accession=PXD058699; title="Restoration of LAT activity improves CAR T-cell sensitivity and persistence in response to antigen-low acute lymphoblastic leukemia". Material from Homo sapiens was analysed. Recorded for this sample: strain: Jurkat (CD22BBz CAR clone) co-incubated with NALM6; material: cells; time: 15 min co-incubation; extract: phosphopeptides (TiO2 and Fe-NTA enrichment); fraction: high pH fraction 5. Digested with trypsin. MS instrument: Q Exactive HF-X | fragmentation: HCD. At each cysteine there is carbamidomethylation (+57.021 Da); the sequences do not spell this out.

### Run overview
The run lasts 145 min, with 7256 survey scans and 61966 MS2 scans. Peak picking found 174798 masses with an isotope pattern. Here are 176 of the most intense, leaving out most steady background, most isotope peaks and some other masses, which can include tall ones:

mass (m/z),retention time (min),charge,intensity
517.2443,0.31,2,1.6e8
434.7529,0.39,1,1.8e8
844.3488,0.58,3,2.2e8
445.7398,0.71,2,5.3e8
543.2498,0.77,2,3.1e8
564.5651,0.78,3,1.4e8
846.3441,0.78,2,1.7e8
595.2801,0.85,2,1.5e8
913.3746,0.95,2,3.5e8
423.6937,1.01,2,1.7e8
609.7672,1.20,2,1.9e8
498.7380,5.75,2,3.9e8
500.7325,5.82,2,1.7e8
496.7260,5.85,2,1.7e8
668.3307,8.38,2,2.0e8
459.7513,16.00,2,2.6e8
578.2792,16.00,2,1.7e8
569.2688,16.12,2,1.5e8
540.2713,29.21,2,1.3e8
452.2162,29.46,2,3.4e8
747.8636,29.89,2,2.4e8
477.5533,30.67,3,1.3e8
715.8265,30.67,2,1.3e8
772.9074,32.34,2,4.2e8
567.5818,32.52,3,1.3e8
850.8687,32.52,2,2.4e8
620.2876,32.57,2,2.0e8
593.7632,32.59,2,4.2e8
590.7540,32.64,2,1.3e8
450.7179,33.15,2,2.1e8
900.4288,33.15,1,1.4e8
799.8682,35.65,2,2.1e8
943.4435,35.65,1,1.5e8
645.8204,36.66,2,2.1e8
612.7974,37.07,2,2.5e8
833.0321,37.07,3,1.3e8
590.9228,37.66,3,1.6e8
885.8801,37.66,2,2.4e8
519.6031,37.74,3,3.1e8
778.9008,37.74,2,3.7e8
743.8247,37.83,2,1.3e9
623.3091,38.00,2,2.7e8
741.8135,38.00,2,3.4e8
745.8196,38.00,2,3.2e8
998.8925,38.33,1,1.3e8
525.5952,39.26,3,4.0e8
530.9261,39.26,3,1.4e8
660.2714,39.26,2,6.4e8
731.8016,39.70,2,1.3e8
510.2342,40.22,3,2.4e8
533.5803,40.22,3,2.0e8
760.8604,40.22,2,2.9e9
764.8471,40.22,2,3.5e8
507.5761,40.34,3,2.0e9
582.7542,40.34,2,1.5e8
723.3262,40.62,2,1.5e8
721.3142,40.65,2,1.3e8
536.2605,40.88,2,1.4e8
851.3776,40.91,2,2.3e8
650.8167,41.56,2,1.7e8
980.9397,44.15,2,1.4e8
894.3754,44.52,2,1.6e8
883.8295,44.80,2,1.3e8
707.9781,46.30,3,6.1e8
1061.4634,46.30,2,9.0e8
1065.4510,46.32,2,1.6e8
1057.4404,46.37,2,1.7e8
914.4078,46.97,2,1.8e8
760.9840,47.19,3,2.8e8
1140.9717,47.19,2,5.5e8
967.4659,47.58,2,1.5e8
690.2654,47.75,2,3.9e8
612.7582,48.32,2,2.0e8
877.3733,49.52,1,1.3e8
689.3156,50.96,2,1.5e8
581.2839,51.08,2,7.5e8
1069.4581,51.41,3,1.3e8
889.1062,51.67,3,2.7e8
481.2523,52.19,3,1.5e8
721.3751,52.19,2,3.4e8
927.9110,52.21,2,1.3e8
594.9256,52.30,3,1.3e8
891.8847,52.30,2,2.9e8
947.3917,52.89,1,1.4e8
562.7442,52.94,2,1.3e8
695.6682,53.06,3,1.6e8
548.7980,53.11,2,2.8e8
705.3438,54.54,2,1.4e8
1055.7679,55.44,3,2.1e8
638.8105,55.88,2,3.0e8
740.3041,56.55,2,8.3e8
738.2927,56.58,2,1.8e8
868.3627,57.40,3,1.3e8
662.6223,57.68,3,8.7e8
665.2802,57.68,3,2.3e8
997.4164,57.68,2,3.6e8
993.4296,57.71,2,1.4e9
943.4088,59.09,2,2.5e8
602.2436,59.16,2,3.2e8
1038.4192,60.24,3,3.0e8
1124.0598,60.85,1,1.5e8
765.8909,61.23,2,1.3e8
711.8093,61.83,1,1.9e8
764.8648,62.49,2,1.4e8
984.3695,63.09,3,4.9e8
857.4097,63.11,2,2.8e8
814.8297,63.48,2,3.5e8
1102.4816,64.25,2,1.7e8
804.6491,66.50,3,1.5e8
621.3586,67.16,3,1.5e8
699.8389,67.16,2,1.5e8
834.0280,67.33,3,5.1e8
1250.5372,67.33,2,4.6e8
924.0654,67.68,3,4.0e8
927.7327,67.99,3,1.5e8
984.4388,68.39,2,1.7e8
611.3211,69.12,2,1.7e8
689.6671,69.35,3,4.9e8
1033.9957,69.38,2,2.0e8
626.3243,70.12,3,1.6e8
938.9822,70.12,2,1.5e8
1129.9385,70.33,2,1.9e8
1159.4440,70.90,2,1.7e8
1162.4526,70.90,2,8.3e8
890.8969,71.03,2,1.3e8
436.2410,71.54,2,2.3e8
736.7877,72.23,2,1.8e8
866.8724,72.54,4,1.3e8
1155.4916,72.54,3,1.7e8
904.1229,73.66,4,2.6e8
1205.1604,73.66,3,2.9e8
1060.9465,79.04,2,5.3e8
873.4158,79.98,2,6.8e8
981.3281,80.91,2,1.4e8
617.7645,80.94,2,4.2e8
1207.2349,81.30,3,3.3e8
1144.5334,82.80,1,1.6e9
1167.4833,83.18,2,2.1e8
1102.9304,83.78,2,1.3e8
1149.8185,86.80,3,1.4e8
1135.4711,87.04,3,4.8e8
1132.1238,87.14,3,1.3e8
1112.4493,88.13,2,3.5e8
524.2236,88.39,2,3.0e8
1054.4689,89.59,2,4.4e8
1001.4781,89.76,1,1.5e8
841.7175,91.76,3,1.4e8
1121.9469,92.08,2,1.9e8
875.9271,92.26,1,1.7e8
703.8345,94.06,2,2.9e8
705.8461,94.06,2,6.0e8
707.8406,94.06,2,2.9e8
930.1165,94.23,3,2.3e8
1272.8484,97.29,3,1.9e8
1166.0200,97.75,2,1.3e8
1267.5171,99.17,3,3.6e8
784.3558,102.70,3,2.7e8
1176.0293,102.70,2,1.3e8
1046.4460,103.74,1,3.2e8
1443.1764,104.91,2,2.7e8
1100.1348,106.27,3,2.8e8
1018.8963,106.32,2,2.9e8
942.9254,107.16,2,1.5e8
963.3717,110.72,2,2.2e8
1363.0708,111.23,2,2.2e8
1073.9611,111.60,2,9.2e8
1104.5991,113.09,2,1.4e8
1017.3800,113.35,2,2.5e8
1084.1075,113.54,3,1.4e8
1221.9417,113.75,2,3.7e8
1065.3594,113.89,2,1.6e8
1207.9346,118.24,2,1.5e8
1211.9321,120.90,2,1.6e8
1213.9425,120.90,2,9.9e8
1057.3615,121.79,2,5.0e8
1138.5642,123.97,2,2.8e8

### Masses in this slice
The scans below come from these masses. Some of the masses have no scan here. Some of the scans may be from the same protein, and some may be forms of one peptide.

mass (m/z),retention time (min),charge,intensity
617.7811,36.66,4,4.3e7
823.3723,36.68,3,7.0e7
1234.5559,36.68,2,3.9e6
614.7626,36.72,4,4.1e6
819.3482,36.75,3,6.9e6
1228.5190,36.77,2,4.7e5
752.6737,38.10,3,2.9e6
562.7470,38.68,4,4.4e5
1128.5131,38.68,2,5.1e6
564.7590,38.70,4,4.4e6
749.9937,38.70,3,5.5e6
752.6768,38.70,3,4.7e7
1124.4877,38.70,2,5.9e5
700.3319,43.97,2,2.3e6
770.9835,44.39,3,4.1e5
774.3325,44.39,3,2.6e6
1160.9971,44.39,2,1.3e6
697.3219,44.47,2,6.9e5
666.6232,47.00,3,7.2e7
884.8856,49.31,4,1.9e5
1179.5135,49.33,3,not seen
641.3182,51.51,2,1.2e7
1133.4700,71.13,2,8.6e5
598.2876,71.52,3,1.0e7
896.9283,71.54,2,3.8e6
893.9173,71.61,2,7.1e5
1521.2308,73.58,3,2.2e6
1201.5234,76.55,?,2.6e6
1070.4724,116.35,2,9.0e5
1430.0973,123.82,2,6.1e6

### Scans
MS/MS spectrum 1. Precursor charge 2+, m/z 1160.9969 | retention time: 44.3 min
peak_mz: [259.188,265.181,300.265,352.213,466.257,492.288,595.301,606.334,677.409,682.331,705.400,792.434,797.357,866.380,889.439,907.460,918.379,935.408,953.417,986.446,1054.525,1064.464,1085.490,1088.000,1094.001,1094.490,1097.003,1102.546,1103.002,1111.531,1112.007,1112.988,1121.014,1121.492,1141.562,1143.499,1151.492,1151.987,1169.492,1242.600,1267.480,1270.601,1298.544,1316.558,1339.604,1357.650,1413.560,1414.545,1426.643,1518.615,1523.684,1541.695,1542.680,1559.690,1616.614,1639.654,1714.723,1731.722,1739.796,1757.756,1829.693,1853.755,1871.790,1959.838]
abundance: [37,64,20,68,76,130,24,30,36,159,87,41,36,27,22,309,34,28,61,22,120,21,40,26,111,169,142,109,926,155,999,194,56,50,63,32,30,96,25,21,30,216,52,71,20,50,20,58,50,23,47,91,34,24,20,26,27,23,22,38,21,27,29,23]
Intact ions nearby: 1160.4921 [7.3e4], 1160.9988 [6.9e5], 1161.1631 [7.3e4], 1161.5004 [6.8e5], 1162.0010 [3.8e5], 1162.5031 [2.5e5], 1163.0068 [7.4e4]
Fragment ions: y2 +NK[+4.0251] 265.181 | y3 +S 352.213 | y4 +N 466.257 | y5 +E 595.301 | y6 +S 682.331 | y7 +D 797.357 | y11 1267.480 | y12 +F 1414.545 | y14 +SD 1616.614 | y16 +NV 1829.693 | b4 492.288 | b5 +N 606.334 | b6 +V 705.400 | b7 +S 792.434 | b8 +D 907.460 | b9 +F 1054.525 | b10 +S 1141.562 | b11 +E 1270.601 | b12 +S 1357.650 | b14 +S[+79.9663]D 1639.654 | y8-H3PO4 866.380 | y9-H3PO4 953.417 | y11-H3PO4 1169.492 | y12-H3PO4 1316.558 | y14-H3PO4 1518.615 | y16-H3PO4 1731.722 | b2-NH3 259.188 | b8-H2O 889.439 | b13-H3PO4 1426.643 | b14-H3PO4 1541.695 | b16-H3PO4 1757.756 | b17-H3PO4 1871.790 | a6 677.409 | a11 1242.600 | prec-H3PO4++ 1112.007 | prec-H2O++ 1151.987
Putative IDs:
1) LR[+6.0201]TDNVSDFSESS[+79.9663]DSENSNK[+4.0251] (95%)
Protein: Probable JmjC domain-containing histone demethylation protein 2C (JMJD1C, Q15652)

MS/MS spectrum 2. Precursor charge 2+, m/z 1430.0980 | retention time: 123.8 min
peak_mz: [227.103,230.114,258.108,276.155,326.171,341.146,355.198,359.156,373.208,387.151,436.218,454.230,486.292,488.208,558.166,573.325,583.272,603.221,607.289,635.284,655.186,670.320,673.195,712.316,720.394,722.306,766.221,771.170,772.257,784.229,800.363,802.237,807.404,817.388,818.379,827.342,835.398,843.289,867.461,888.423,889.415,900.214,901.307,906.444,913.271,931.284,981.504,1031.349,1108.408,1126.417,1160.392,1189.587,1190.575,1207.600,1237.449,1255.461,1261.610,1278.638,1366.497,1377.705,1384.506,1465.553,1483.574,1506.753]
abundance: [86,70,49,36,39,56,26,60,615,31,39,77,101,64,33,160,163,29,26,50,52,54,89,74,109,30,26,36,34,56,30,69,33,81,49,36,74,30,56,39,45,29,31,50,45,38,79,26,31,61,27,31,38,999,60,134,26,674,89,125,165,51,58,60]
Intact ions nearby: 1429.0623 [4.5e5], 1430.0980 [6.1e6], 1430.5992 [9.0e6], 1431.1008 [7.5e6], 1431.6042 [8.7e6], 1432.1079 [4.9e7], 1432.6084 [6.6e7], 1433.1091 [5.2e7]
Fragment ions: y2 +EK 276.155 | y3 +P 373.208 | y4 +L 486.292 | y5 +S 573.325 | y6 +F 720.394 | y7 +F 867.461 | y8 +N 981.504 | y10 +PE 1207.600 | y11 +A 1278.638 | y12 +V 1377.705 | y13 +E 1506.753 | b3 +[-17.0265]-QIT 326.171 | b4 +Q 454.230 | b5 +E 583.272 | b6 +E 712.316 | b7 +D 827.342 | y3-H2O 355.198 | y10-H2O 1189.587 | y10-NH3 1190.575 | y11-NH3 1261.610 | b4-H2O 436.218 | b10-H3PO4 1126.417 | b11-H3PO4 1255.461 | b12-H3PO4 1384.506 | b13-H3PO4 1483.574 | int(PE) 227.103 | int(TQ) 230.114 | int(QE) 258.108 | int(PEN) 341.146 | int(TQE) 359.156 | int(QEE) 387.151 | int(PENFF) 635.284
Putative IDs:
1) [-17.0265]-QITQEEDDS[+79.9663]DEEVAPENFFSLPEK (99%)
Protein: Proline-rich protein PRCC (PRCC, Q92733)

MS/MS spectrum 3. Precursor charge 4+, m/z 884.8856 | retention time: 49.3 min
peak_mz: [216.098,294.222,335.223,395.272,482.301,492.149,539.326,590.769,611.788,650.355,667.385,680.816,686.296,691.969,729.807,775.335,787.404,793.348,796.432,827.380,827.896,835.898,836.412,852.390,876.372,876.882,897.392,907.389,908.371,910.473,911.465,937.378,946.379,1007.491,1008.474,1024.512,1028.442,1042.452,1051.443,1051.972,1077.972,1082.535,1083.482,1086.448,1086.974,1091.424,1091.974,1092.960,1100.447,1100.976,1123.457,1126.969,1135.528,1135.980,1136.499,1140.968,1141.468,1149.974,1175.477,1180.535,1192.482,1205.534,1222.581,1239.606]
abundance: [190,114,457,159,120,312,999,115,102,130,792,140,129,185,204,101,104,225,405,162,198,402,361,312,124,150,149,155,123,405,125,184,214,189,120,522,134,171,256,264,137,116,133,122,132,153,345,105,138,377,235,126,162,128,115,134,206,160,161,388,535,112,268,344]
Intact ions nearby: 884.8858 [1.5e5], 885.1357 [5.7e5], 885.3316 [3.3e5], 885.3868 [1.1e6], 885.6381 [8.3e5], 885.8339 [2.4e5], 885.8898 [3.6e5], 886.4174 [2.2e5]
Fragment ions: y2 +LR[+6.0201] 294.222 | y3 +T 395.272 | y4 +S 482.301 | y5 +G 539.326 | y6 +Q 667.385 | y7 +E 796.432 | y8 +N 910.473 | y9 +N 1024.512 | y11 +SQ 1239.606 | y29+++ 1136.499 | b6 793.348 | b7 +N 907.389 | b9 +SE 1123.457 | b22+++ 876.372 | y6-NH3 650.355 | y9-NH3 1007.491 | y10-NH3 1135.528 | y11-NH3 1222.581 | y11-NH3++ 611.788 | b6-H2O 775.335 | b10-H3PO4 1192.482 | b18-NH3++ 1091.424 | b19-NH3++ 1140.968 | int(SQ) 216.098 | b19-NH3++ iso1 1141.468
Putative IDs:
1) EER[+6.0201]EQDNSES[+79.9663]PNGR[+6.0201]TS[+79.9663]PLVSQNNEQGSTLR[+6.0201] (65%)
2) EER[+6.0201]EQDNS[+79.9663]ESPNGR[+6.0201]TS[+79.9663]PLVSQNNEQGSTLR[+6.0201] (10%)
3) EER[+6.0201]EQDNSES[+79.9663]PNGR[+6.0201]T[+79.9663]SPLVSQNNEQGSTLR[+6.0201] (10%)
Same sequence; the site is what is uncertain.
Protein: Probable JmjC domain-containing histone demethylation protein 2C (JMJD1C, Q15652)

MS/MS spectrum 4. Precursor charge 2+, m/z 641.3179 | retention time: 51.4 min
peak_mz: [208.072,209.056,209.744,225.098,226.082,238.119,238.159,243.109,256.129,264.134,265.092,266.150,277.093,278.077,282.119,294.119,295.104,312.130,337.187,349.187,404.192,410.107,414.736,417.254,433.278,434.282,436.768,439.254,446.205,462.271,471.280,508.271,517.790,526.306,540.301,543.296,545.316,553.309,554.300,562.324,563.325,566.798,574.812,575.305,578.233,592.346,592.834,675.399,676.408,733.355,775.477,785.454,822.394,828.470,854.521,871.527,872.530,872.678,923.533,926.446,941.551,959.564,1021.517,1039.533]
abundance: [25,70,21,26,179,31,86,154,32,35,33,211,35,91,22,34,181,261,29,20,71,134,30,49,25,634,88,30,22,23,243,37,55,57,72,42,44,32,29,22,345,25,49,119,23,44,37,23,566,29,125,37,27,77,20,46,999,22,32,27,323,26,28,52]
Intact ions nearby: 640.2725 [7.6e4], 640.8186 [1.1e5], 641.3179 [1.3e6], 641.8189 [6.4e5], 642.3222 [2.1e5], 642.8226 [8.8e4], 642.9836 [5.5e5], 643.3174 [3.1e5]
Fragment ions: y2 +GR[+6.0201] 238.159 | y4 +PV 434.282 | y5 +E 563.325 | y6 +L 676.408 | y7 +V 775.477 | y8 +P 872.530 | y8++ 436.768 | y9 +S[+79.9663] 1039.533 | b2 +NQ 243.109 | b3 +S[+79.9663] 410.107 | y4-NH3 417.254 | y5-H2O 545.316 | y8-H2O 854.521 | y9-H3PO4 941.551 | y9-H2O 1021.517 | y9-H3PO4++ 471.280 | b2-H2O 225.098 | b2-NH3 226.082 | b3-H3PO4 312.130 | int(PVLE) 439.254
Putative IDs:
1) NQS[+79.9663]PVLEPVGR[+6.0201] (99%)
Protein: Ribosomal protein S6 kinase alpha-3 (RPS6KA3, P51812)

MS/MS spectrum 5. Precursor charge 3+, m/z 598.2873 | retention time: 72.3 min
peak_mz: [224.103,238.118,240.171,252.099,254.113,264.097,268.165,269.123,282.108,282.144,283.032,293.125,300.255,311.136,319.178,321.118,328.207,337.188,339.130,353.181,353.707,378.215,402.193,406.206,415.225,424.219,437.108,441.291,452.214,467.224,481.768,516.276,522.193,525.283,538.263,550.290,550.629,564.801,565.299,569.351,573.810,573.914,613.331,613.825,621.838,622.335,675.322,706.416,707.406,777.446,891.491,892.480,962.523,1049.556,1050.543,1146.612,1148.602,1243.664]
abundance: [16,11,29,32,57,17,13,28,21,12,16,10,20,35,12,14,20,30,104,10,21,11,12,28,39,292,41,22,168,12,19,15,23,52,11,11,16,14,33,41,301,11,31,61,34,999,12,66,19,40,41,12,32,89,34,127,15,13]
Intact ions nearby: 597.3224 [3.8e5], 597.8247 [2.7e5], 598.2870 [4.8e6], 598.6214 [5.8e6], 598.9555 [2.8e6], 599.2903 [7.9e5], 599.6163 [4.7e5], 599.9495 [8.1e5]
Fragment ions: y2 +FR[+6.0201] 328.207 | y3 +L 441.291 | y4 +Q 569.351 | y5 +H 706.416 | y5++ 353.707 | y6 +A 777.446 | y7 +N 891.491 | y8 +A 962.523 | y8++ 481.768 | y9 +S 1049.556 | y9++ 525.283 | y10 +P 1146.612 | y10++ 573.810 | y11 +P 1243.664 | y11++ 622.335 | b2 +DS[+79.9663] 283.032 | b4 +PG 437.108 | y9-H2O++ 516.276 | y10-H2O++ 564.801 | y10-NH3++ 565.299 | y11-H2O++ 613.331 | y11-NH3++ 613.825 | b3-H3PO4 282.108 | b4-H3PO4 339.130 | b5-H3PO4 452.214 | int(PGI) 268.165 | int(PPS) 282.144 | int(PPSA) 353.181 | int(PPSAN) 467.224 | int(PPSANA) 538.263
Putative IDs:
1) DS[+79.9663]PGIPPSANAHQLFR[+6.0201] (99%)
Protein: Ribosomal protein S6 kinase alpha-3 (RPS6KA3, P51812)

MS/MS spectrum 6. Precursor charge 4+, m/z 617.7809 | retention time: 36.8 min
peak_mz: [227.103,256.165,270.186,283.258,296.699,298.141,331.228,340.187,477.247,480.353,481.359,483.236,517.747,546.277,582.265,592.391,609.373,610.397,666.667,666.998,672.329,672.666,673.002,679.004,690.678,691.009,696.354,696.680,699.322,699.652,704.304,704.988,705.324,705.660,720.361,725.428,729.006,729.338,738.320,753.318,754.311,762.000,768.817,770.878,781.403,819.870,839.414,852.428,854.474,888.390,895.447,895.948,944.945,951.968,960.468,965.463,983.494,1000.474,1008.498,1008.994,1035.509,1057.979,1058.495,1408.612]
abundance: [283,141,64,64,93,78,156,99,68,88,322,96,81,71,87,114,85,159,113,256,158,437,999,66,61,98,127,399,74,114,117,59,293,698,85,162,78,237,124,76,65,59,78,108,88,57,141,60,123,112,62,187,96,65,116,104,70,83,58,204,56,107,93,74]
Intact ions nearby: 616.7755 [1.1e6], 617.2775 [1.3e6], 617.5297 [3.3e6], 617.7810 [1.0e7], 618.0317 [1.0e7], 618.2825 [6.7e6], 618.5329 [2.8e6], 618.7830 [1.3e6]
Fragment ions: y2 +K[+4.0251]K[+4.0251] 283.258 | y4 +PT 481.359 | y5 +E 610.397 | y6 +D 725.428 | y7 +E 854.474 | y18+++ 738.320 | y19+++ +A 762.000 | b3 +IAA 256.165 | y5-H2O 592.391 | y5-H2O++ 296.699 | y14-H3PO4++ 819.870 | y15-H3PO4++ 888.390 | y16-H3PO4++ 944.945 | y18-H3PO4++ 1057.979
Putative IDs:
1) IAAPELHK[+4.0251]GDS[+79.9663]DS[+79.9663]EEDEPTK[+4.0251]K[+4.0251] (99%)
Protein: Proline-rich protein PRCC (PRCC, Q92733)

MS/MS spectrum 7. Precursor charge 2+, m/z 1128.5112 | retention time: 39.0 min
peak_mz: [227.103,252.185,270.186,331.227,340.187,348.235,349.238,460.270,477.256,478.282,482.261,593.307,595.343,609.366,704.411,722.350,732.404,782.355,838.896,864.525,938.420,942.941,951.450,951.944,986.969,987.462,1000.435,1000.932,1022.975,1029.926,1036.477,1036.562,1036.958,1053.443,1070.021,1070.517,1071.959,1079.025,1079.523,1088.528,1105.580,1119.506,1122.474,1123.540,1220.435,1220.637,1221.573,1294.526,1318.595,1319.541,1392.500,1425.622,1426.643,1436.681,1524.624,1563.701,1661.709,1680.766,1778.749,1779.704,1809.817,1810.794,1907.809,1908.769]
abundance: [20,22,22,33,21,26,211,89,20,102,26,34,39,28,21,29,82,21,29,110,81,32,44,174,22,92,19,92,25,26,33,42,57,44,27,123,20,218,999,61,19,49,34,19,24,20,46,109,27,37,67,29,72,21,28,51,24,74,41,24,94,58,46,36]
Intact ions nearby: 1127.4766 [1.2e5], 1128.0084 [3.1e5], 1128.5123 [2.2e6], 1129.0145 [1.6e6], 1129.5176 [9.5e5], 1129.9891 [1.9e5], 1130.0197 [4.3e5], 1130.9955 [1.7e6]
Fragment ions: y2 +TK[+4.0251] 252.185 | y3 +P 349.238 | y4 +E 478.282 | y5 +D 593.307 | y6 +E 722.350 | y8 +SE 938.420 | y9 +D 1053.443 | y10 +S[+79.9663] 1220.435 | y12 +GD 1392.500 | y13 +K[+4.0251] 1524.624 | y17++ 1000.932 | y19++ +AA 1071.959 | b5 482.261 | b6 +L 595.343 | b7 +H 732.404 | b8 +K[+4.0251] 864.525 | b10 +GD 1036.562 | b12 +S[+79.9663]D 1318.595 | b16 1778.749 | b17 +E 1907.809 | y3-H2O 331.227 | y4-H2O 460.270 | y10-H3PO4 1122.474 | y12-H3PO4 1294.526 | y13-H3PO4 1426.643 | y14-H3PO4 1563.701 | y14-H3PO4++ 782.355 | y15-H3PO4++ 838.896 | y17-H3PO4++ 951.944 | y18-H3PO4++ 987.462 | y19-H3PO4++ 1022.975 | b11-H3PO4 1105.580 | b12-H3PO4 1220.637 | b14-H3PO4 1436.681 | b16-H3PO4 1680.766 | b17-H3PO4 1809.817 | a7 704.411 | prec-H3PO4++ 1079.523 | prec-H2O++ 1119.506 | int(PE) 227.103 | int(HK[+4.0251]) 270.186 | int(PEL) 340.187 | int(PELHK[+4.0251]) 609.366
Putative IDs:
1) IAAPELHK[+4.0251]GDS[+79.9663]DSEEDEPTK[+4.0251] (99%)
Protein: Proline-rich protein PRCC (PRCC, Q92733)

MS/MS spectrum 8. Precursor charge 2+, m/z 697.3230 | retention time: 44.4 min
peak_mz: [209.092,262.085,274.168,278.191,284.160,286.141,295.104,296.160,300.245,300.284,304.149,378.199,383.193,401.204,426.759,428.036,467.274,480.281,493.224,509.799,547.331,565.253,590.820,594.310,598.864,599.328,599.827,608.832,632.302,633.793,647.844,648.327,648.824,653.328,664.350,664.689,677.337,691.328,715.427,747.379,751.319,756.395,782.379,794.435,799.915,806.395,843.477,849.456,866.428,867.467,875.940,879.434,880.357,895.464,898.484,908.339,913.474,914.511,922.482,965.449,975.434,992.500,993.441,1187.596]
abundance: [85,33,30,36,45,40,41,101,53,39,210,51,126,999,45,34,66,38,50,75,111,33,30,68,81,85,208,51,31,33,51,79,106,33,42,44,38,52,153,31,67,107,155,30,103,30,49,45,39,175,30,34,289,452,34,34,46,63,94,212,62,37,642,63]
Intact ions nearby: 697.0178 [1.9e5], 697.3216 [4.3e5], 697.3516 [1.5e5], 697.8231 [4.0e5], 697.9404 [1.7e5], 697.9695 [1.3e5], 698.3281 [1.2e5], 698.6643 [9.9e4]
Fragment ions: y3 +PTS 304.149 | y4 +P 401.204 | b4 565.253 | b6 +GE 751.319 | b7 +E 880.357 | b8 +L 993.441 | y3-H2O 286.141 | y4-H2O 383.193 | b4-H3PO4 467.274 | b6-H3PO4 653.328 | b7-H3PO4 782.379 | b8-H3PO4 895.464 | b8-H2O 975.434 | b9-H3PO4 992.500 | a8 965.449 | prec-H3PO4++ 648.327 | int(PPT) 296.160 | prec-H3PO4++ iso1 648.824
Putative IDs:
1) LRQS[+79.9663]GEELPPTS (90%)
Protein: Sperm-associated antigen 7 (SPAG7, O75391)

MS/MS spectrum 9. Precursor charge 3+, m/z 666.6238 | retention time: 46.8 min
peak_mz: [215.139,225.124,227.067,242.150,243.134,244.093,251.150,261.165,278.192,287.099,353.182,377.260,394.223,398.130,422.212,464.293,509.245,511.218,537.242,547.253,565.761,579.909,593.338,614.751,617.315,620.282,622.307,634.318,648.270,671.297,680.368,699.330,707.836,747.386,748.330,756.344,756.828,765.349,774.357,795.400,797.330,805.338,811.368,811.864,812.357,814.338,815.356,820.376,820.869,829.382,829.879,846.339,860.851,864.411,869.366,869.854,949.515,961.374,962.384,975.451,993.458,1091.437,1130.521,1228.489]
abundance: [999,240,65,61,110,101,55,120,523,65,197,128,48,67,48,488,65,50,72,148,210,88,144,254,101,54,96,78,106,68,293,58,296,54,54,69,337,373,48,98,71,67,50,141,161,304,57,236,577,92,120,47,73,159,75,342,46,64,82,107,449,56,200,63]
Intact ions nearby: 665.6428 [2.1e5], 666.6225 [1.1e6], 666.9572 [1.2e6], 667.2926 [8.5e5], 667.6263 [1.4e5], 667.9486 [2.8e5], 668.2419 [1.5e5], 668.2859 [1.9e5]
Fragment ions: y2 +PR[+6.0201] 278.192 | b11 1228.489 | y2-NH3 261.165
Putative IDs:
1) SEPEDDIESPEYAEEPR[+6.0201] (35%)
Protein: NHS-like protein 2 (NHSL2, Q5HYW2), if the peptide is right

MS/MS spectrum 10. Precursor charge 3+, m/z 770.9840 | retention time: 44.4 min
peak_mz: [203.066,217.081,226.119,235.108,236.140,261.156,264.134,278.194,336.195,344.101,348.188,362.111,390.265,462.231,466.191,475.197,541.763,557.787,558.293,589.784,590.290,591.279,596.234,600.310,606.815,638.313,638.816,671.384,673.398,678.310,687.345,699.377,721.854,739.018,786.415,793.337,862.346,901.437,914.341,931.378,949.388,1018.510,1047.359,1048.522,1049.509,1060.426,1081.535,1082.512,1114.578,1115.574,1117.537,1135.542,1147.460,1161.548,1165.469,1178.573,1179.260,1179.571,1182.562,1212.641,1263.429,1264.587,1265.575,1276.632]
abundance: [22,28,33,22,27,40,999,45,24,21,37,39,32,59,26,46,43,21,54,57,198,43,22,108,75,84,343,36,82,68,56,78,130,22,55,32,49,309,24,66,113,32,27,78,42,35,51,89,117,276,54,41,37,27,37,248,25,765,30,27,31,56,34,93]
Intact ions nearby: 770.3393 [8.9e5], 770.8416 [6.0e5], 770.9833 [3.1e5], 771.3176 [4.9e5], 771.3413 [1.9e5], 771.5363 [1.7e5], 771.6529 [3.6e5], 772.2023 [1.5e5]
Fragment ions: y2 +NK 261.156 | y3 +S 348.188 | y4 +N 462.231 | y5 +E 591.279 | y6 +S 678.310 | y7 +D 793.337 | y9 +SS[+79.9663] 1047.359 | y11 +SE 1263.429 | b5 600.310 | b6 +V 699.377 | b7 +S 786.415 | b8 +D 901.437 | b9 +F 1048.522 | b10 +S 1135.542 | b11 +E 1264.587 | y8-H3PO4 862.346 | y9-H3PO4 949.388 | y9-H3PO4++ 475.197 | y11-H3PO4 1165.469 | b10-H2O 1117.537 | a6 671.384
Putative IDs:
1) LRTDNVSDFSESS[+79.9663]DSENSNK (80%)
2) LRTDNVSDFSES[+79.9663]SDSENSNK (15%)
Same sequence; the site is what is uncertain.
Protein: Probable JmjC domain-containing histone demethylation protein 2C (JMJD1C, Q15652)

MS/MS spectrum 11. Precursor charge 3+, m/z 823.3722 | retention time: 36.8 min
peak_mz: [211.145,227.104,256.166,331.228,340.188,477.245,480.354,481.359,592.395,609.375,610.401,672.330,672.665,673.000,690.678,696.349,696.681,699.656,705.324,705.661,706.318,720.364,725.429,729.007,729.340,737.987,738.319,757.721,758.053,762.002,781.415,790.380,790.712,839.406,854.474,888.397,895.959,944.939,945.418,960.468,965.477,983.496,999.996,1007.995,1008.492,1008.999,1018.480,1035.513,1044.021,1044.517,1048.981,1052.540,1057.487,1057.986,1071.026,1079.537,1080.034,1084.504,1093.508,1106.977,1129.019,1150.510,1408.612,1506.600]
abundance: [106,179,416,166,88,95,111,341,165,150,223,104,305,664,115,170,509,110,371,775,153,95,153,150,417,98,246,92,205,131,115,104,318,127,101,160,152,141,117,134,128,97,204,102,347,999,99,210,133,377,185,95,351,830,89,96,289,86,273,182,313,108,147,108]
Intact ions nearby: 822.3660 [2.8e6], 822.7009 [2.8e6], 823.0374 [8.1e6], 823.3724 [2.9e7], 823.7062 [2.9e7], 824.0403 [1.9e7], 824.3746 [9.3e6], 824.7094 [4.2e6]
Same neutral mass as scan 6, in a different charge state and at about the same time. Shared peaks include that scan's b3, y4, y5, y6, y7, y18+++ and y19+++.
Fragment ions: y4 481.359 | y5 +E 610.401 | y6 +D 725.429 | y7 +E 854.474 | y9 +S[+79.9663]E 1150.510 | y18++ 1106.977 | y18+++ 738.319 | y19+++ +A 762.002 | b3 +IAA 256.166 | y5-H2O 592.395 | y9-H3PO4 1052.540 | y13-H3PO4 1506.600 | y15-H3PO4++ 888.397 | y16-H3PO4++ 944.939 | y18-H3PO4++ 1057.986 | y19-H3PO4++ 1093.508 | y20-H3PO4++ 1129.019 | prec-H3PO4+++ 790.712 | int(PTK[+4.0251]) 331.228 | int(PEL) 340.188 | int(PELH) 477.245
Putative IDs:
1) IAAPELHK[+4.0251]GDS[+79.9663]DS[+79.9663]EEDEPTK[+4.0251]K[+4.0251] (99%)
Protein: Proline-rich protein PRCC (PRCC, Q92733)

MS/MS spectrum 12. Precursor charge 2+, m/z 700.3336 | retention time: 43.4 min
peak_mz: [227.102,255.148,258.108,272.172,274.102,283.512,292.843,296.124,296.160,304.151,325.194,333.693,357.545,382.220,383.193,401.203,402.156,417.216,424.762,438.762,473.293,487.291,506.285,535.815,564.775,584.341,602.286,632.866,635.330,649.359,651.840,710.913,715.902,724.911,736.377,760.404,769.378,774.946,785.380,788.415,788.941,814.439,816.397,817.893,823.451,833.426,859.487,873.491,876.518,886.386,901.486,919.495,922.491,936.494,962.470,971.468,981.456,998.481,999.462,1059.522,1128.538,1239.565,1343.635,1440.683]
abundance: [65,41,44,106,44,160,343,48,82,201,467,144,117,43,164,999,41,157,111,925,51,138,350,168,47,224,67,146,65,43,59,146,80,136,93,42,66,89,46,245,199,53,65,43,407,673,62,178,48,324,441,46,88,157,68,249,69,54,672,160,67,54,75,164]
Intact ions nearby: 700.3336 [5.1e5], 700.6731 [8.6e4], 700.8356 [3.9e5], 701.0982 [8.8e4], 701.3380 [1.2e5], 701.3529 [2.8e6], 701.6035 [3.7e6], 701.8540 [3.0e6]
Compared with scan 8, the neutral mass is about 6.02 Da heavier. Recurring here: scan 8's y3 and y4. Shifted by that mass: that scan's b7 to 886.386, b8 to 999.462.
Fragment ions: y3 +PTS 304.151 | y4 +P 401.203 | b7 886.386 | b8 +L 999.462 | y4-H2O 383.193 | b4-H3PO4 473.293 | b7-H3PO4 788.415 | b8-H3PO4 901.486 | b8-H2O 981.456 | a8 971.468 | int(PPT) 296.160
Putative IDs:
1) LR[+6.0201]QS[+79.9663]GEELPPTS (75%)
Protein: Sperm-associated antigen 7 (SPAG7, O75391), if the peptide is right

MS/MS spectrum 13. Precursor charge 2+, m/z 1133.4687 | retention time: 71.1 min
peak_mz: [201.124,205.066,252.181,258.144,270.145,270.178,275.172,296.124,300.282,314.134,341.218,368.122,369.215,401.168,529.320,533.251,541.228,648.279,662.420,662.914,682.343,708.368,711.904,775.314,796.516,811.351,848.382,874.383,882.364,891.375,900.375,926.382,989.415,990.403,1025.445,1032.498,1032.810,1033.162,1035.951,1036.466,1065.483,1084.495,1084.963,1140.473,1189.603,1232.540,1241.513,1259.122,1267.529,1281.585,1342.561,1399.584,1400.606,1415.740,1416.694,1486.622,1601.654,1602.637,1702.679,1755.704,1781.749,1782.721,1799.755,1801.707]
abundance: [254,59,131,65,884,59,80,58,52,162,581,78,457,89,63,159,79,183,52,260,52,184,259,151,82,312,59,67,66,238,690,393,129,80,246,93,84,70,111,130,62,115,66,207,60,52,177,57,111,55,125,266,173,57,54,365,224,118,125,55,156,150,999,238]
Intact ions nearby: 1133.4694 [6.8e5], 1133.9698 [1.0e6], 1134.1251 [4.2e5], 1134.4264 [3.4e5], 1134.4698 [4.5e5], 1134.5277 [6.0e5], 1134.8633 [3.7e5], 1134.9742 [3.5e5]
Fragment ions: y2 +QK 275.172 | y4 +EE 533.251 | y5 +D 648.279 | y6 +Y 811.351 | y7 +D 926.382 | y8 +V 1025.445 | y9 +D 1140.473 | y11 +TT 1342.561 | y12 +G 1399.584 | y13 +S 1486.622 | y14 +D 1601.654 | y15 +T 1702.679 | y16 +P 1799.755 | y16++ 900.375 | b2 +SL 201.124 | b3 +S[+79.9663] 368.122 | b12 1241.513 | y2-NH3 258.144 | y16-H2O 1781.749 | y16-NH3 1782.721 | y16-H2O++ 891.375 | b3-H3PO4 270.145 | b4-H3PO4 369.215 | b7-H3PO4 682.343 | prec-H3PO4++ 1084.495 | int(PTD-H2O) 296.124 | int(PTD) 314.134 | int(PTDS) 401.168
Putative IDs:
1) SLS[+79.9663]VPTDSGTTDVDYDEEQK (95%)
2) S[+79.9663]LSVPTDSGTTDVDYDEEQK (5%)
Same sequence; the site is what is uncertain.
Protein: NHS-like protein 2 (NHSL2, Q5HYW2)

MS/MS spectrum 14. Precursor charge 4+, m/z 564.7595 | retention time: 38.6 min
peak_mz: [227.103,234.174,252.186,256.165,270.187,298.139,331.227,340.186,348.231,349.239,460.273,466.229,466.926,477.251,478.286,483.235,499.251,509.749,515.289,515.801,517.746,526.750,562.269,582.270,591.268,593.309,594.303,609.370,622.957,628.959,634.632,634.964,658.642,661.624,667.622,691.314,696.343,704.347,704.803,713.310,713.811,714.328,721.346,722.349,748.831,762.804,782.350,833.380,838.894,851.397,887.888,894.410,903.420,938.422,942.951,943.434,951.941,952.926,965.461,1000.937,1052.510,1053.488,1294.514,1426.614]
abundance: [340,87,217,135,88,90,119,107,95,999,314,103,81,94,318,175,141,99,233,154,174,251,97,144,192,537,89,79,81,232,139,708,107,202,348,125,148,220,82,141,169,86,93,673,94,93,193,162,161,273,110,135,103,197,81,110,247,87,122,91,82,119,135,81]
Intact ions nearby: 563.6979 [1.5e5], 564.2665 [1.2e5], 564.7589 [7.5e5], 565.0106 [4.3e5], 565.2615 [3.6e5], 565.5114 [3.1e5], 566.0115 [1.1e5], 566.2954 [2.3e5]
Same neutral mass as scan 7, in a different charge state and at about the same time. Recurring here: scan 7's y2, y3, y4, y5, y6, y8 and y17++.
Fragment ions: y2 +TK[+4.0251] 252.186 | y3 +P 349.239 | y4 +E 478.286 | y5 +D 593.309 | y6 +E 722.349 | y7 +E 851.397 | y8 +S 938.422 | y13++ 762.804 | y15++ +LH 887.888 | y17++ +PE 1000.937 | y17+++ 667.622 | y18+++ +A 691.314 | b3 +IAA 256.165 | y2-H2O 234.174 | y3-H2O 331.227 | y4-H2O 460.273 | y6-H2O 704.347 | y7-H2O 833.380 | y12-H3PO4 1294.514 | y13-H3PO4++ 713.811 | y14-H3PO4++ 782.350 | y15-H3PO4++ 838.894 | y16-H3PO4++ 903.420 | y17-H3PO4++ 951.941 | int(PE) 227.103 | int(HK[+4.0251]) 270.187 | int(APE) 298.139 | int(PEL) 340.186 | int(PELHK[+4.0251]) 609.370
Putative IDs:
1) IAAPELHK[+4.0251]GDS[+79.9663]DSEEDEPTK[+4.0251] (90%)
2) IAAPELHK[+4.0251]GDSDS[+79.9663]EEDEPTK[+4.0251] (5%)
Same sequence; the site is what is uncertain.
Protein: Proline-rich protein PRCC (PRCC, Q92733)

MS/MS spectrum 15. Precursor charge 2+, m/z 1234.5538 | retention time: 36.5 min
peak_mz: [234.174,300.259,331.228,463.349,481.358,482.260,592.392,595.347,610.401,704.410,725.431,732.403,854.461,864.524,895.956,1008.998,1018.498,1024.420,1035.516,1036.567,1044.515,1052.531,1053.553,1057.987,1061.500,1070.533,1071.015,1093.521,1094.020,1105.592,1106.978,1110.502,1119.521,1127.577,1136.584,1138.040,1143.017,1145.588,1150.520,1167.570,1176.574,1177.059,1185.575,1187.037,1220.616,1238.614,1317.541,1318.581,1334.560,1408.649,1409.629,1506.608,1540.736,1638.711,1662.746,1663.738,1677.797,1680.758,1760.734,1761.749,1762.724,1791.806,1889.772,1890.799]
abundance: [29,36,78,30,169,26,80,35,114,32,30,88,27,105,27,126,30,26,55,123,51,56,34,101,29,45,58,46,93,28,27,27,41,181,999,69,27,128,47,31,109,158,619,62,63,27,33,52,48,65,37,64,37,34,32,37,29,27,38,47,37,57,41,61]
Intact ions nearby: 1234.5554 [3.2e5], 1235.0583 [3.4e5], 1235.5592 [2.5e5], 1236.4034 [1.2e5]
The same neutral mass as scan 6, at another charge and at about the same time. The peaks in common include scan 6's y4, y5, y6 and y7.
Fragment ions: y4 481.358 | y5 +E 610.401 | y6 +D 725.431 | y7 +E 854.461 | y9 +S[+79.9663]E 1150.520 | y18++ 1106.978 | b5 482.260 | b6 +L 595.347 | b7 +H 732.403 | b8 +K[+4.0251] 864.524 | b10 +GD 1036.567 | b12 +S[+79.9663]D 1318.581 | y4-H2O 463.349 | y5-H2O 592.392 | y9-H3PO4 1052.531 | y10-H3PO4 1167.570 | y11-H3PO4 1334.560 | y13-H3PO4 1506.608 | y14-H3PO4 1638.711 | y18-H3PO4++ 1057.987 | y19-H3PO4++ 1093.521 | b11-H3PO4 1105.592 | b12-H3PO4 1220.616 | b16-H3PO4 1760.734 | b17-H3PO4 1889.772 | b20-H3PO4++ 1110.502 | a7 704.410 | prec-H3PO4++ 1185.575 | int(TK[+4.0251]) 234.174 | int(PTK[+4.0251]) 331.228 | y19-H3PO4++ iso1 1094.020 | b16-H3PO4 iso1 1761.749
Putative IDs:
1) IAAPELHK[+4.0251]GDS[+79.9663]DS[+79.9663]EEDEPTK[+4.0251]K[+4.0251] (99%)
Protein: Proline-rich protein PRCC (PRCC, Q92733)

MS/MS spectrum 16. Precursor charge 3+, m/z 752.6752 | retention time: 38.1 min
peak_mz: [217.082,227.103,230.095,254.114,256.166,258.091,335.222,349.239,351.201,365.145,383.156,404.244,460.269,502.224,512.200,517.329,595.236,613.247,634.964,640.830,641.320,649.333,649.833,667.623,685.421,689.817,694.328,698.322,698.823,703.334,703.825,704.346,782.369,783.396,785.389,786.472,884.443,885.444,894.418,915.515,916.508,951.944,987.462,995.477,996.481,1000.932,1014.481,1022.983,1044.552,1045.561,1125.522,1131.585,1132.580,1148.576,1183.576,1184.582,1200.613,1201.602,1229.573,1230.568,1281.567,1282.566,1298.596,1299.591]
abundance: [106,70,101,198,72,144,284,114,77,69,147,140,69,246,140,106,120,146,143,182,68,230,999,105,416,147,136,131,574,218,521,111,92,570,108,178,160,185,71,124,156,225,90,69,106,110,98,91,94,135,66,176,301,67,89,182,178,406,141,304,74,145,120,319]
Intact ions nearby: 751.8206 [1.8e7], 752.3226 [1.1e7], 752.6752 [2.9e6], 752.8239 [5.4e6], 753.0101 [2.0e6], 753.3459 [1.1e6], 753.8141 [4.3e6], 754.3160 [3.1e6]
Fragment ions: y3 +PTK[+4.0251] 349.239 | y17++ 1000.932 | y17+++ 667.623 | b3 +IAA 256.166 | y4-H2O 460.269 | y6-H2O 704.346 | y14-H3PO4++ 782.369 | y17-H3PO4++ 951.944 | y18-H3PO4++ 987.462 | y19-H3PO4++ 1022.983
Putative IDs:
1) IAAPELHK[+4.0251]GDSDS[+79.9663]EEDEPTK[+4.0251] (45%)
2) IAAPELHK[+4.0251]GDS[+79.9663]DSEEDEPTK[+4.0251] (40%)
Same sequence; the site is what is uncertain.
Protein: Proline-rich protein PRCC (PRCC, Q92733)

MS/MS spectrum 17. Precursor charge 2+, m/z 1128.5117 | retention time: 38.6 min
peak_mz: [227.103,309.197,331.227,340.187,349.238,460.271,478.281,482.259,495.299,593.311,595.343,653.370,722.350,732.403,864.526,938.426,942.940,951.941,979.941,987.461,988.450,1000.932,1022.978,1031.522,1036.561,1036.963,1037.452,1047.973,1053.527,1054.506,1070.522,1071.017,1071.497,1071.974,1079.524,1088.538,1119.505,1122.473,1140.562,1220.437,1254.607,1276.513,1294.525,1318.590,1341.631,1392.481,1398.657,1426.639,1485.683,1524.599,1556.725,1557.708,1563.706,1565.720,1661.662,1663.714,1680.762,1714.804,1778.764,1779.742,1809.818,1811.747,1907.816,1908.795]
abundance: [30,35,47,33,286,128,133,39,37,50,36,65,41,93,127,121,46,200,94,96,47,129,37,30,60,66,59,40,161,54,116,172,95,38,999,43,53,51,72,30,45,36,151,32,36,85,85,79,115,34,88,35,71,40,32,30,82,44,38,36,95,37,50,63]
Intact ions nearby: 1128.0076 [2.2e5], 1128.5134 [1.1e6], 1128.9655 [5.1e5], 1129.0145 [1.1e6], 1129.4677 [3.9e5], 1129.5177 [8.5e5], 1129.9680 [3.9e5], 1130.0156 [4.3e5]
Same neutral mass as scan 14, in a different charge state and at about the same time. Shared peaks include scan 14's y3, y4, y5, y6, y8 and y17++.
Fragment ions: y3 +PTK[+4.0251] 349.238 | y4 +E 478.281 | y5 +D 593.311 | y6 +E 722.350 | y8 +SE 938.426 | y10 +S[+79.9663]D 1220.437 | y12 +GD 1392.481 | y13 +K[+4.0251] 1524.599 | y14 +H 1661.662 | y17++ +PEL 1000.932 | y19++ +AA 1071.974 | b5 482.259 | b6 +L 595.343 | b7 +H 732.403 | b8 +K[+4.0251] 864.526 | b10 +GD 1036.561 | b12 +S[+79.9663]D 1318.590 | b15 +SEE 1663.714 | b16 +D 1778.764 | b17 +E 1907.816 | y3-H2O 331.227 | y4-H2O 460.271 | y10-H3PO4 1122.473 | y12-H3PO4 1294.525 | y13-H3PO4 1426.639 | y14-H3PO4 1563.706 | y17-H3PO4++ 951.941 | y18-H3PO4++ 987.461 | y19-H3PO4++ 1022.978 | b15-H3PO4 1565.720 | b16-H3PO4 1680.762 | b17-H3PO4 1809.818 | prec-H3PO4++ 1079.524 | prec-H2O++ 1119.505 | int(PE) 227.103 | int(PEL) 340.187
Putative IDs:
1) IAAPELHK[+4.0251]GDS[+79.9663]DSEEDEPTK[+4.0251] (98%)
Protein: Proline-rich protein PRCC (PRCC, Q92733)

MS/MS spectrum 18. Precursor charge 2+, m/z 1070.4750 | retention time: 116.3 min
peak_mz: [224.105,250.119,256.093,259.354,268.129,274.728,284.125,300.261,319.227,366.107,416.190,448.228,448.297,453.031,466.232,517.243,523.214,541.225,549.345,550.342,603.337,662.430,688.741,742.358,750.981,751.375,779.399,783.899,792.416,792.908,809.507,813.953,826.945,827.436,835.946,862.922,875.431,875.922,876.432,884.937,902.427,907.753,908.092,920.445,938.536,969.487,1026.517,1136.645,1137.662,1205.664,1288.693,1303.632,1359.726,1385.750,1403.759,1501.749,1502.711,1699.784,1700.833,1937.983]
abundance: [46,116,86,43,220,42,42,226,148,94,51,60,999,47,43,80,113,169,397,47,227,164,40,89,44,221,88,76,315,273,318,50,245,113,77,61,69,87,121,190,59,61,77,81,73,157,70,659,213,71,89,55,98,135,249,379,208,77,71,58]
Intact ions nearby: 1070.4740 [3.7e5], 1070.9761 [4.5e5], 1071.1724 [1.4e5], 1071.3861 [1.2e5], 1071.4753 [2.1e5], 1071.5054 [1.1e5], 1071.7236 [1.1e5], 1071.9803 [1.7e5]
Fragment ions: y4 448.297 | y5 +T 549.345 | y6 +L 662.430 | y7 +F 809.507 | y8 +E 938.536 | y10 +PT 1136.645 | y11 +S[+79.9663] 1303.632 | y13 +PT 1501.749 | y13++ 751.375 | y11-H3PO4 1205.664 | y11-H3PO4++ 603.337 | y13-H3PO4 1403.759 | y13-H2O++ 742.358 | y16-H3PO4++ 884.937 | y17-H3PO4++ 920.445 | b3-H2O 256.093 | b6-H3PO4 541.225 | int(PS[+79.9663]T) 366.107
Putative IDs:
1) DSAPS[+79.9663]TPTS[+79.9663]PTEFLTPGLR[+6.0201] (55%)
2) DSAPST[+79.9663]PTS[+79.9663]PTEFLTPGLR[+6.0201] (35%)
3) DS[+79.9663]APSTPTS[+79.9663]PTEFLTPGLR[+6.0201] (10%)
Same sequence; the site is what is uncertain.
Protein: Sacsin (SACS, Q9NZJ4)

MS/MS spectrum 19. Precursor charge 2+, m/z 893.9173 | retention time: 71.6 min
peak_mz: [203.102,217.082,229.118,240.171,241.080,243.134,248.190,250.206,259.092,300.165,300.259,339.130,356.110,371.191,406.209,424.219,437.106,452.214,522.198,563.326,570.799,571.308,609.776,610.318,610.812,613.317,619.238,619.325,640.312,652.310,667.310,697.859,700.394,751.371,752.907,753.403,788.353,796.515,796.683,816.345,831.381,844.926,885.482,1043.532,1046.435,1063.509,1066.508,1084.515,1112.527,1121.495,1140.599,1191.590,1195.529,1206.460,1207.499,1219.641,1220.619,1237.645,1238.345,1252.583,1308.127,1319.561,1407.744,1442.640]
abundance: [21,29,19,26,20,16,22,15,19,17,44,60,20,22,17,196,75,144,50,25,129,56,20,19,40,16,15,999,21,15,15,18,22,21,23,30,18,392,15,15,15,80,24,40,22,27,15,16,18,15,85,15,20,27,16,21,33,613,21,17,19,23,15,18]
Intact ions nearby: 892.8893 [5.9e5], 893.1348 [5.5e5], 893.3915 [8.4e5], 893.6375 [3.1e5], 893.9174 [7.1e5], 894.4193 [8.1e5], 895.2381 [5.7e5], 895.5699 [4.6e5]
Against scan 5, this peptide measures about 6.02 Da lighter. Shared peaks include that scan's b4. Shifted by that mass: scan 5's y4 to 563.326, y5 to 700.394, y7 to 885.482, y9 to 1043.532, y10 to 1140.599.
Fragment ions: y4 563.326 | y5 +H 700.394 | y7 +NA 885.482 | y9 +SA 1043.532 | y10 +P 1140.599 | y10++ 570.799 | y11 +P 1237.645 | y11++ 619.325 | y13 +GI 1407.744 | y14++ +P 752.907 | b4 437.106 | y11-H2O 1219.641 | y11-NH3 1220.619 | y11-H2O++ 610.318 | y11-NH3++ 610.812 | b4-H3PO4 339.130 | b5-H3PO4 452.214 | b12-NH3 1207.499 | prec-H3PO4++ 844.926 | y14++ iso1 753.403
Putative IDs:
1) DS[+79.9663]PGIPPSANAHQLFR (99%)
Protein: Ribosomal protein S6 kinase alpha-3 (RPS6KA3, P51812)

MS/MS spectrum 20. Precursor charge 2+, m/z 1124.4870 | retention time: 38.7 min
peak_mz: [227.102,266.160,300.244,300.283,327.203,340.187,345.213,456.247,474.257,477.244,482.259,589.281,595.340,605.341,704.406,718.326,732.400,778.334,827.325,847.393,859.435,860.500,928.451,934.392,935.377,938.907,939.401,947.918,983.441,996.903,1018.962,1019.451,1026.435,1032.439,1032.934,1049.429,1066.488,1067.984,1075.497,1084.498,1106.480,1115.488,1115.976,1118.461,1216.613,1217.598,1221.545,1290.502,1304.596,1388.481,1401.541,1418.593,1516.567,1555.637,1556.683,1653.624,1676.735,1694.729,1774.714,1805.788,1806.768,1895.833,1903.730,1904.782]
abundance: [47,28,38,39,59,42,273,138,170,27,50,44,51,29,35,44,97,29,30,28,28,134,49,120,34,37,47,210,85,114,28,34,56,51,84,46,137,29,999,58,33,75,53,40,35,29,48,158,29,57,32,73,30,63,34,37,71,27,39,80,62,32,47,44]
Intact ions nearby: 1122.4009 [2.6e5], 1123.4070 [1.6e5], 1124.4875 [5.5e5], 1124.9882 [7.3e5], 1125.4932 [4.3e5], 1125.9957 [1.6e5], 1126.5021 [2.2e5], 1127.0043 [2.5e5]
Compared with scan 7, this peptide measures about 8.05 Da lighter. Recurring here: scan 7's b5, b6 and b7. Shifted by that mass, divided by the ion's charge: scan 7's y13 to 1516.567, y17++ to 996.903.
Fragment ions: y3 +PTK 345.213 | y4 +E 474.257 | y5 +D 589.281 | y6 +E 718.326 | y8 +SE 934.392 | y9 +D 1049.429 | y12 +GDS[+79.9663] 1388.481 | y13 +K 1516.567 | y14 +H 1653.624 | y14++ 827.325 | y17++ +PEL 996.903 | y18++ +A 1032.439 | b5 482.259 | b6 +L 595.340 | b7 +H 732.400 | b8 +K 860.500 | b16 1774.714 | b17 +E 1903.730 | y3-H2O 327.203 | y4-H2O 456.247 | y10-H3PO4 1118.461 | y12-H3PO4 1290.502 | y13-H3PO4 1418.593 | y14-H3PO4 1555.637 | y14-H3PO4++ 778.334 | y17-H3PO4++ 947.918 | y18-H3PO4++ 983.441 | y19-H3PO4++ 1018.962 | b12-H3PO4 1216.613 | b16-H3PO4 1676.735 | b17-H3PO4 1805.788 | a7 704.406 | prec-H3PO4++ 1075.497 | prec-H2O++ 1115.488 | prec-NH3++ 1115.976 | int(PE) 227.102 | int(HK) 266.160 | int(PEL) 340.187 | int(PELH) 477.244 | int(PELHK) 605.341 | y18++ iso1 1032.934
Putative IDs:
1) IAAPELHKGDS[+79.9663]DSEEDEPTK (99%)
Protein: Proline-rich protein PRCC (PRCC, Q92733)

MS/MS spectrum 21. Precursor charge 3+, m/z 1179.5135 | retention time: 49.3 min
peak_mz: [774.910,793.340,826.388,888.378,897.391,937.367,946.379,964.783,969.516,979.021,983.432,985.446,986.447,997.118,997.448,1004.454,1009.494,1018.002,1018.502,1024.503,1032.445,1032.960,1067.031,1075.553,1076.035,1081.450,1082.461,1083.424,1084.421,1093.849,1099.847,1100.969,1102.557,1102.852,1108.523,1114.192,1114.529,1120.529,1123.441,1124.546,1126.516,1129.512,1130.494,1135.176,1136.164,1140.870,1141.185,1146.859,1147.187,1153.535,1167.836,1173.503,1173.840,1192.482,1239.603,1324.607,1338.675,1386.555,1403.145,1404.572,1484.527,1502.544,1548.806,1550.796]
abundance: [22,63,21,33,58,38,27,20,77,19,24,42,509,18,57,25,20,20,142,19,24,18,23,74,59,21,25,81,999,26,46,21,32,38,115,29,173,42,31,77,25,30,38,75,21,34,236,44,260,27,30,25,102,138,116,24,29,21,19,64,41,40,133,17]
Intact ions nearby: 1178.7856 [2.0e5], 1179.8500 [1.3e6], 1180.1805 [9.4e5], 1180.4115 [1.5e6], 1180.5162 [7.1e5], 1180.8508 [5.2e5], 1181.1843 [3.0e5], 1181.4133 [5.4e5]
Fragment ions: y9 1024.503 | y11 +SQ 1239.603 | y12 +V 1338.675 | y14 +PL 1548.806 | y14++ 774.910 | y18++ 1018.502 | b6 793.340 | b9 +NSE 1123.441 | y18-H3PO4++ 969.516 | y18-H2O++ 1009.494 | b10-H3PO4 1192.482 | b12-NH3 1484.527 | prec-H3PO4+++ 1146.859 | prec-H2O+++ 1173.503 | prec-NH3+++ 1173.840
Putative IDs:
1) EER[+6.0201]EQDNSES[+79.9663]PNGR[+6.0201]TS[+79.9663]PLVSQNNEQGSTLR[+6.0201] (75%)
2) EER[+6.0201]EQDNS[+79.9663]ESPNGR[+6.0201]TS[+79.9663]PLVSQNNEQGSTLR[+6.0201] (5%)
3) EER[+6.0201]EQDNSES[+79.9663]PNGR[+6.0201]T[+79.9663]SPLVSQNNEQGSTLR[+6.0201] (5%)
Same sequence; the site is what is uncertain.
Protein: Probable JmjC domain-containing histone demethylation protein 2C (JMJD1C, Q15652)

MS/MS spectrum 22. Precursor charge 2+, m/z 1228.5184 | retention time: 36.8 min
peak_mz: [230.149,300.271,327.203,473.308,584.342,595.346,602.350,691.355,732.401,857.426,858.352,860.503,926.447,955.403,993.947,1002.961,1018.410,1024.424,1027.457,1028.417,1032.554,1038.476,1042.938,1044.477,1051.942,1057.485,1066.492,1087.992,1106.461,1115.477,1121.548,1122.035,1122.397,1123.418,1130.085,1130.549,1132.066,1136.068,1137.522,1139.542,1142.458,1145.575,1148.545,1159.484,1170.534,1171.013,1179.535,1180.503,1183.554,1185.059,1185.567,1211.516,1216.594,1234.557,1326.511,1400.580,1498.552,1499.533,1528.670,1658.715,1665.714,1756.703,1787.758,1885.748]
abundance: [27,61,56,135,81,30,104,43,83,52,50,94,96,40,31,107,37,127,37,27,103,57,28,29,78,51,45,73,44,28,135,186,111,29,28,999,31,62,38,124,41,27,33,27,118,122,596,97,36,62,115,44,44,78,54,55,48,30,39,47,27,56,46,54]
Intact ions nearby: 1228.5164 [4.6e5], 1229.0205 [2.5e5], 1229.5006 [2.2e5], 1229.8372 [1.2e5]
Against scan 20, this peptide measures about 208.06 Da heavier. Recurring here: that scan's b6, b7 and b8. Moved by the same mass: that scan's y8 to 1142.458 (y9 here).
Fragment ions: y4 473.308 | y5 +E 602.350 | y9 1142.458 | b6 595.346 | b7 +H 732.401 | b8 +K 860.503 | b10 +GD 1032.554 | y5-H2O 584.342 | y9-H3PO4 1044.477 | y11-H3PO4 1326.511 | y13-H3PO4 1498.552 | y18-H3PO4++ 1051.942 | b12-H3PO4 1216.594 | b16-H3PO4 1756.703 | b17-H3PO4 1885.748 | b20-H3PO4++ 1106.461 | prec-H3PO4++ 1179.535 | int(PTK) 327.203
Putative IDs:
1) IAAPELHKGDS[+79.9663]DS[+79.9663]EEDEPTKK (90%)
Protein: Proline-rich protein PRCC (PRCC, Q92733)

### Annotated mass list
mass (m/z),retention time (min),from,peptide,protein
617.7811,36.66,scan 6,IAAPELHK[+4.0251]GDS[+79.9663]DS[+79.9663]EEDEPTK[+4.0251]K[+4.0251],PRCC
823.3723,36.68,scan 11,IAAPELHK[+4.0251]GDS[+79.9663]DS[+79.9663]EEDEPTK[+4.0251]K[+4.0251],PRCC
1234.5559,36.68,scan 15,IAAPELHK[+4.0251]GDS[+79.9663]DS[+79.9663]EEDEPTK[+4.0251]K[+4.0251],PRCC
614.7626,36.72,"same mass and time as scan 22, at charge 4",IAAPELHKGDS[+79.9663]DS[+79.9663]EEDEPTKK,PRCC
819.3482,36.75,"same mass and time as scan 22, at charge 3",IAAPELHKGDS[+79.9663]DS[+79.9663]EEDEPTKK,PRCC
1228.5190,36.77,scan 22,IAAPELHKGDS[+79.9663]DS[+79.9663]EEDEPTKK,PRCC
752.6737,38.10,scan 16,IAAPELHK[+4.0251]GDSDS[+79.9663]EEDEPTK[+4.0251] (site uncertain),PRCC
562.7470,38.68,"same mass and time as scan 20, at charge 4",IAAPELHKGDS[+79.9663]DSEEDEPTK,PRCC
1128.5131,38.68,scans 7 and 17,IAAPELHK[+4.0251]GDS[+79.9663]DSEEDEPTK[+4.0251],PRCC
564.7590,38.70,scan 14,IAAPELHK[+4.0251]GDS[+79.9663]DSEEDEPTK[+4.0251] (site uncertain),PRCC
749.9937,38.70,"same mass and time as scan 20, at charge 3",IAAPELHKGDS[+79.9663]DSEEDEPTK,PRCC
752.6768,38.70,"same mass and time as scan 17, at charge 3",IAAPELHK[+4.0251]GDS[+79.9663]DSEEDEPTK[+4.0251],PRCC
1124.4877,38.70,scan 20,IAAPELHKGDS[+79.9663]DSEEDEPTK,PRCC
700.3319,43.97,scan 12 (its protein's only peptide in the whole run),LR[+6.0201]QS[+79.9663]GEELPPTS (uncertain),"SPAG7, if the peptide is right (rests on one peptide)"
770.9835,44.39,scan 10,LRTDNVSDFSESS[+79.9663]DSENSNK (site uncertain),JMJD1C
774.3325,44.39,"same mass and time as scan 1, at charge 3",LR[+6.0201]TDNVSDFSESS[+79.9663]DSENSNK[+4.0251],JMJD1C
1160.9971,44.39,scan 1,LR[+6.0201]TDNVSDFSESS[+79.9663]DSENSNK[+4.0251],JMJD1C
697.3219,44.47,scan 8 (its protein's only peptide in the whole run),LRQS[+79.9663]GEELPPTS,SPAG7 (rests on one peptide)
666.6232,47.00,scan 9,SEPEDDIESPEYAEEPR[+6.0201] (only a guess),"NHSL2, if the peptide is right"
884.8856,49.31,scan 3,EER[+6.0201]EQDNSES[+79.9663]PNGR[+6.0201]TS[+79.9663]PLVSQNNEQGSTLR[+6.0201] (site uncertain),JMJD1C
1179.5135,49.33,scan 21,EER[+6.0201]EQDNSES[+79.9663]PNGR[+6.0201]TS[+79.9663]PLVSQNNEQGSTLR[+6.0201] (site uncertain),JMJD1C
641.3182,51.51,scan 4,NQS[+79.9663]PVLEPVGR[+6.0201],RPS6KA3
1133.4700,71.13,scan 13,SLS[+79.9663]VPTDSGTTDVDYDEEQK (site uncertain),NHSL2
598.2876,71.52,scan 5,DS[+79.9663]PGIPPSANAHQLFR[+6.0201],RPS6KA3
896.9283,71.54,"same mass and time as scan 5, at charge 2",DS[+79.9663]PGIPPSANAHQLFR[+6.0201],RPS6KA3
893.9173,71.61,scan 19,DS[+79.9663]PGIPPSANAHQLFR,RPS6KA3
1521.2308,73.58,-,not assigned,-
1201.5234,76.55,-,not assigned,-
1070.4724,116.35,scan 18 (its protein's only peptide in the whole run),DSAPS[+79.9663]TPTS[+79.9663]PTEFLTPGLR[+6.0201] (site uncertain),SACS (rests on one peptide)
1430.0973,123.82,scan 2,[-17.0265]-QITQEEDDS[+79.9663]DEEVAPENFFSLPEK,PRCC

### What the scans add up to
- Scans 1, 3, 10 and 21: 2 peptides of Probable JmjC domain-containing histone demethylation protein 2C (JMJD1C, Q15652). These scans cover residues 367-386 and 2038-2067 of its 2540 residues.
- Scans 2, 6, 7, 11, 14, 15, 16, 17, 20 and 22: 3 peptides of Proline-rich protein PRCC (PRCC, Q92733). These scans cover residues 147-167 and 259-282 of its 491 residues.
- Scans 4, 5 and 19: 2 peptides of Ribosomal protein S6 kinase alpha-3 (RPS6KA3, P51812). These scans cover residues 368-383 and 713-723 of its 740 residues.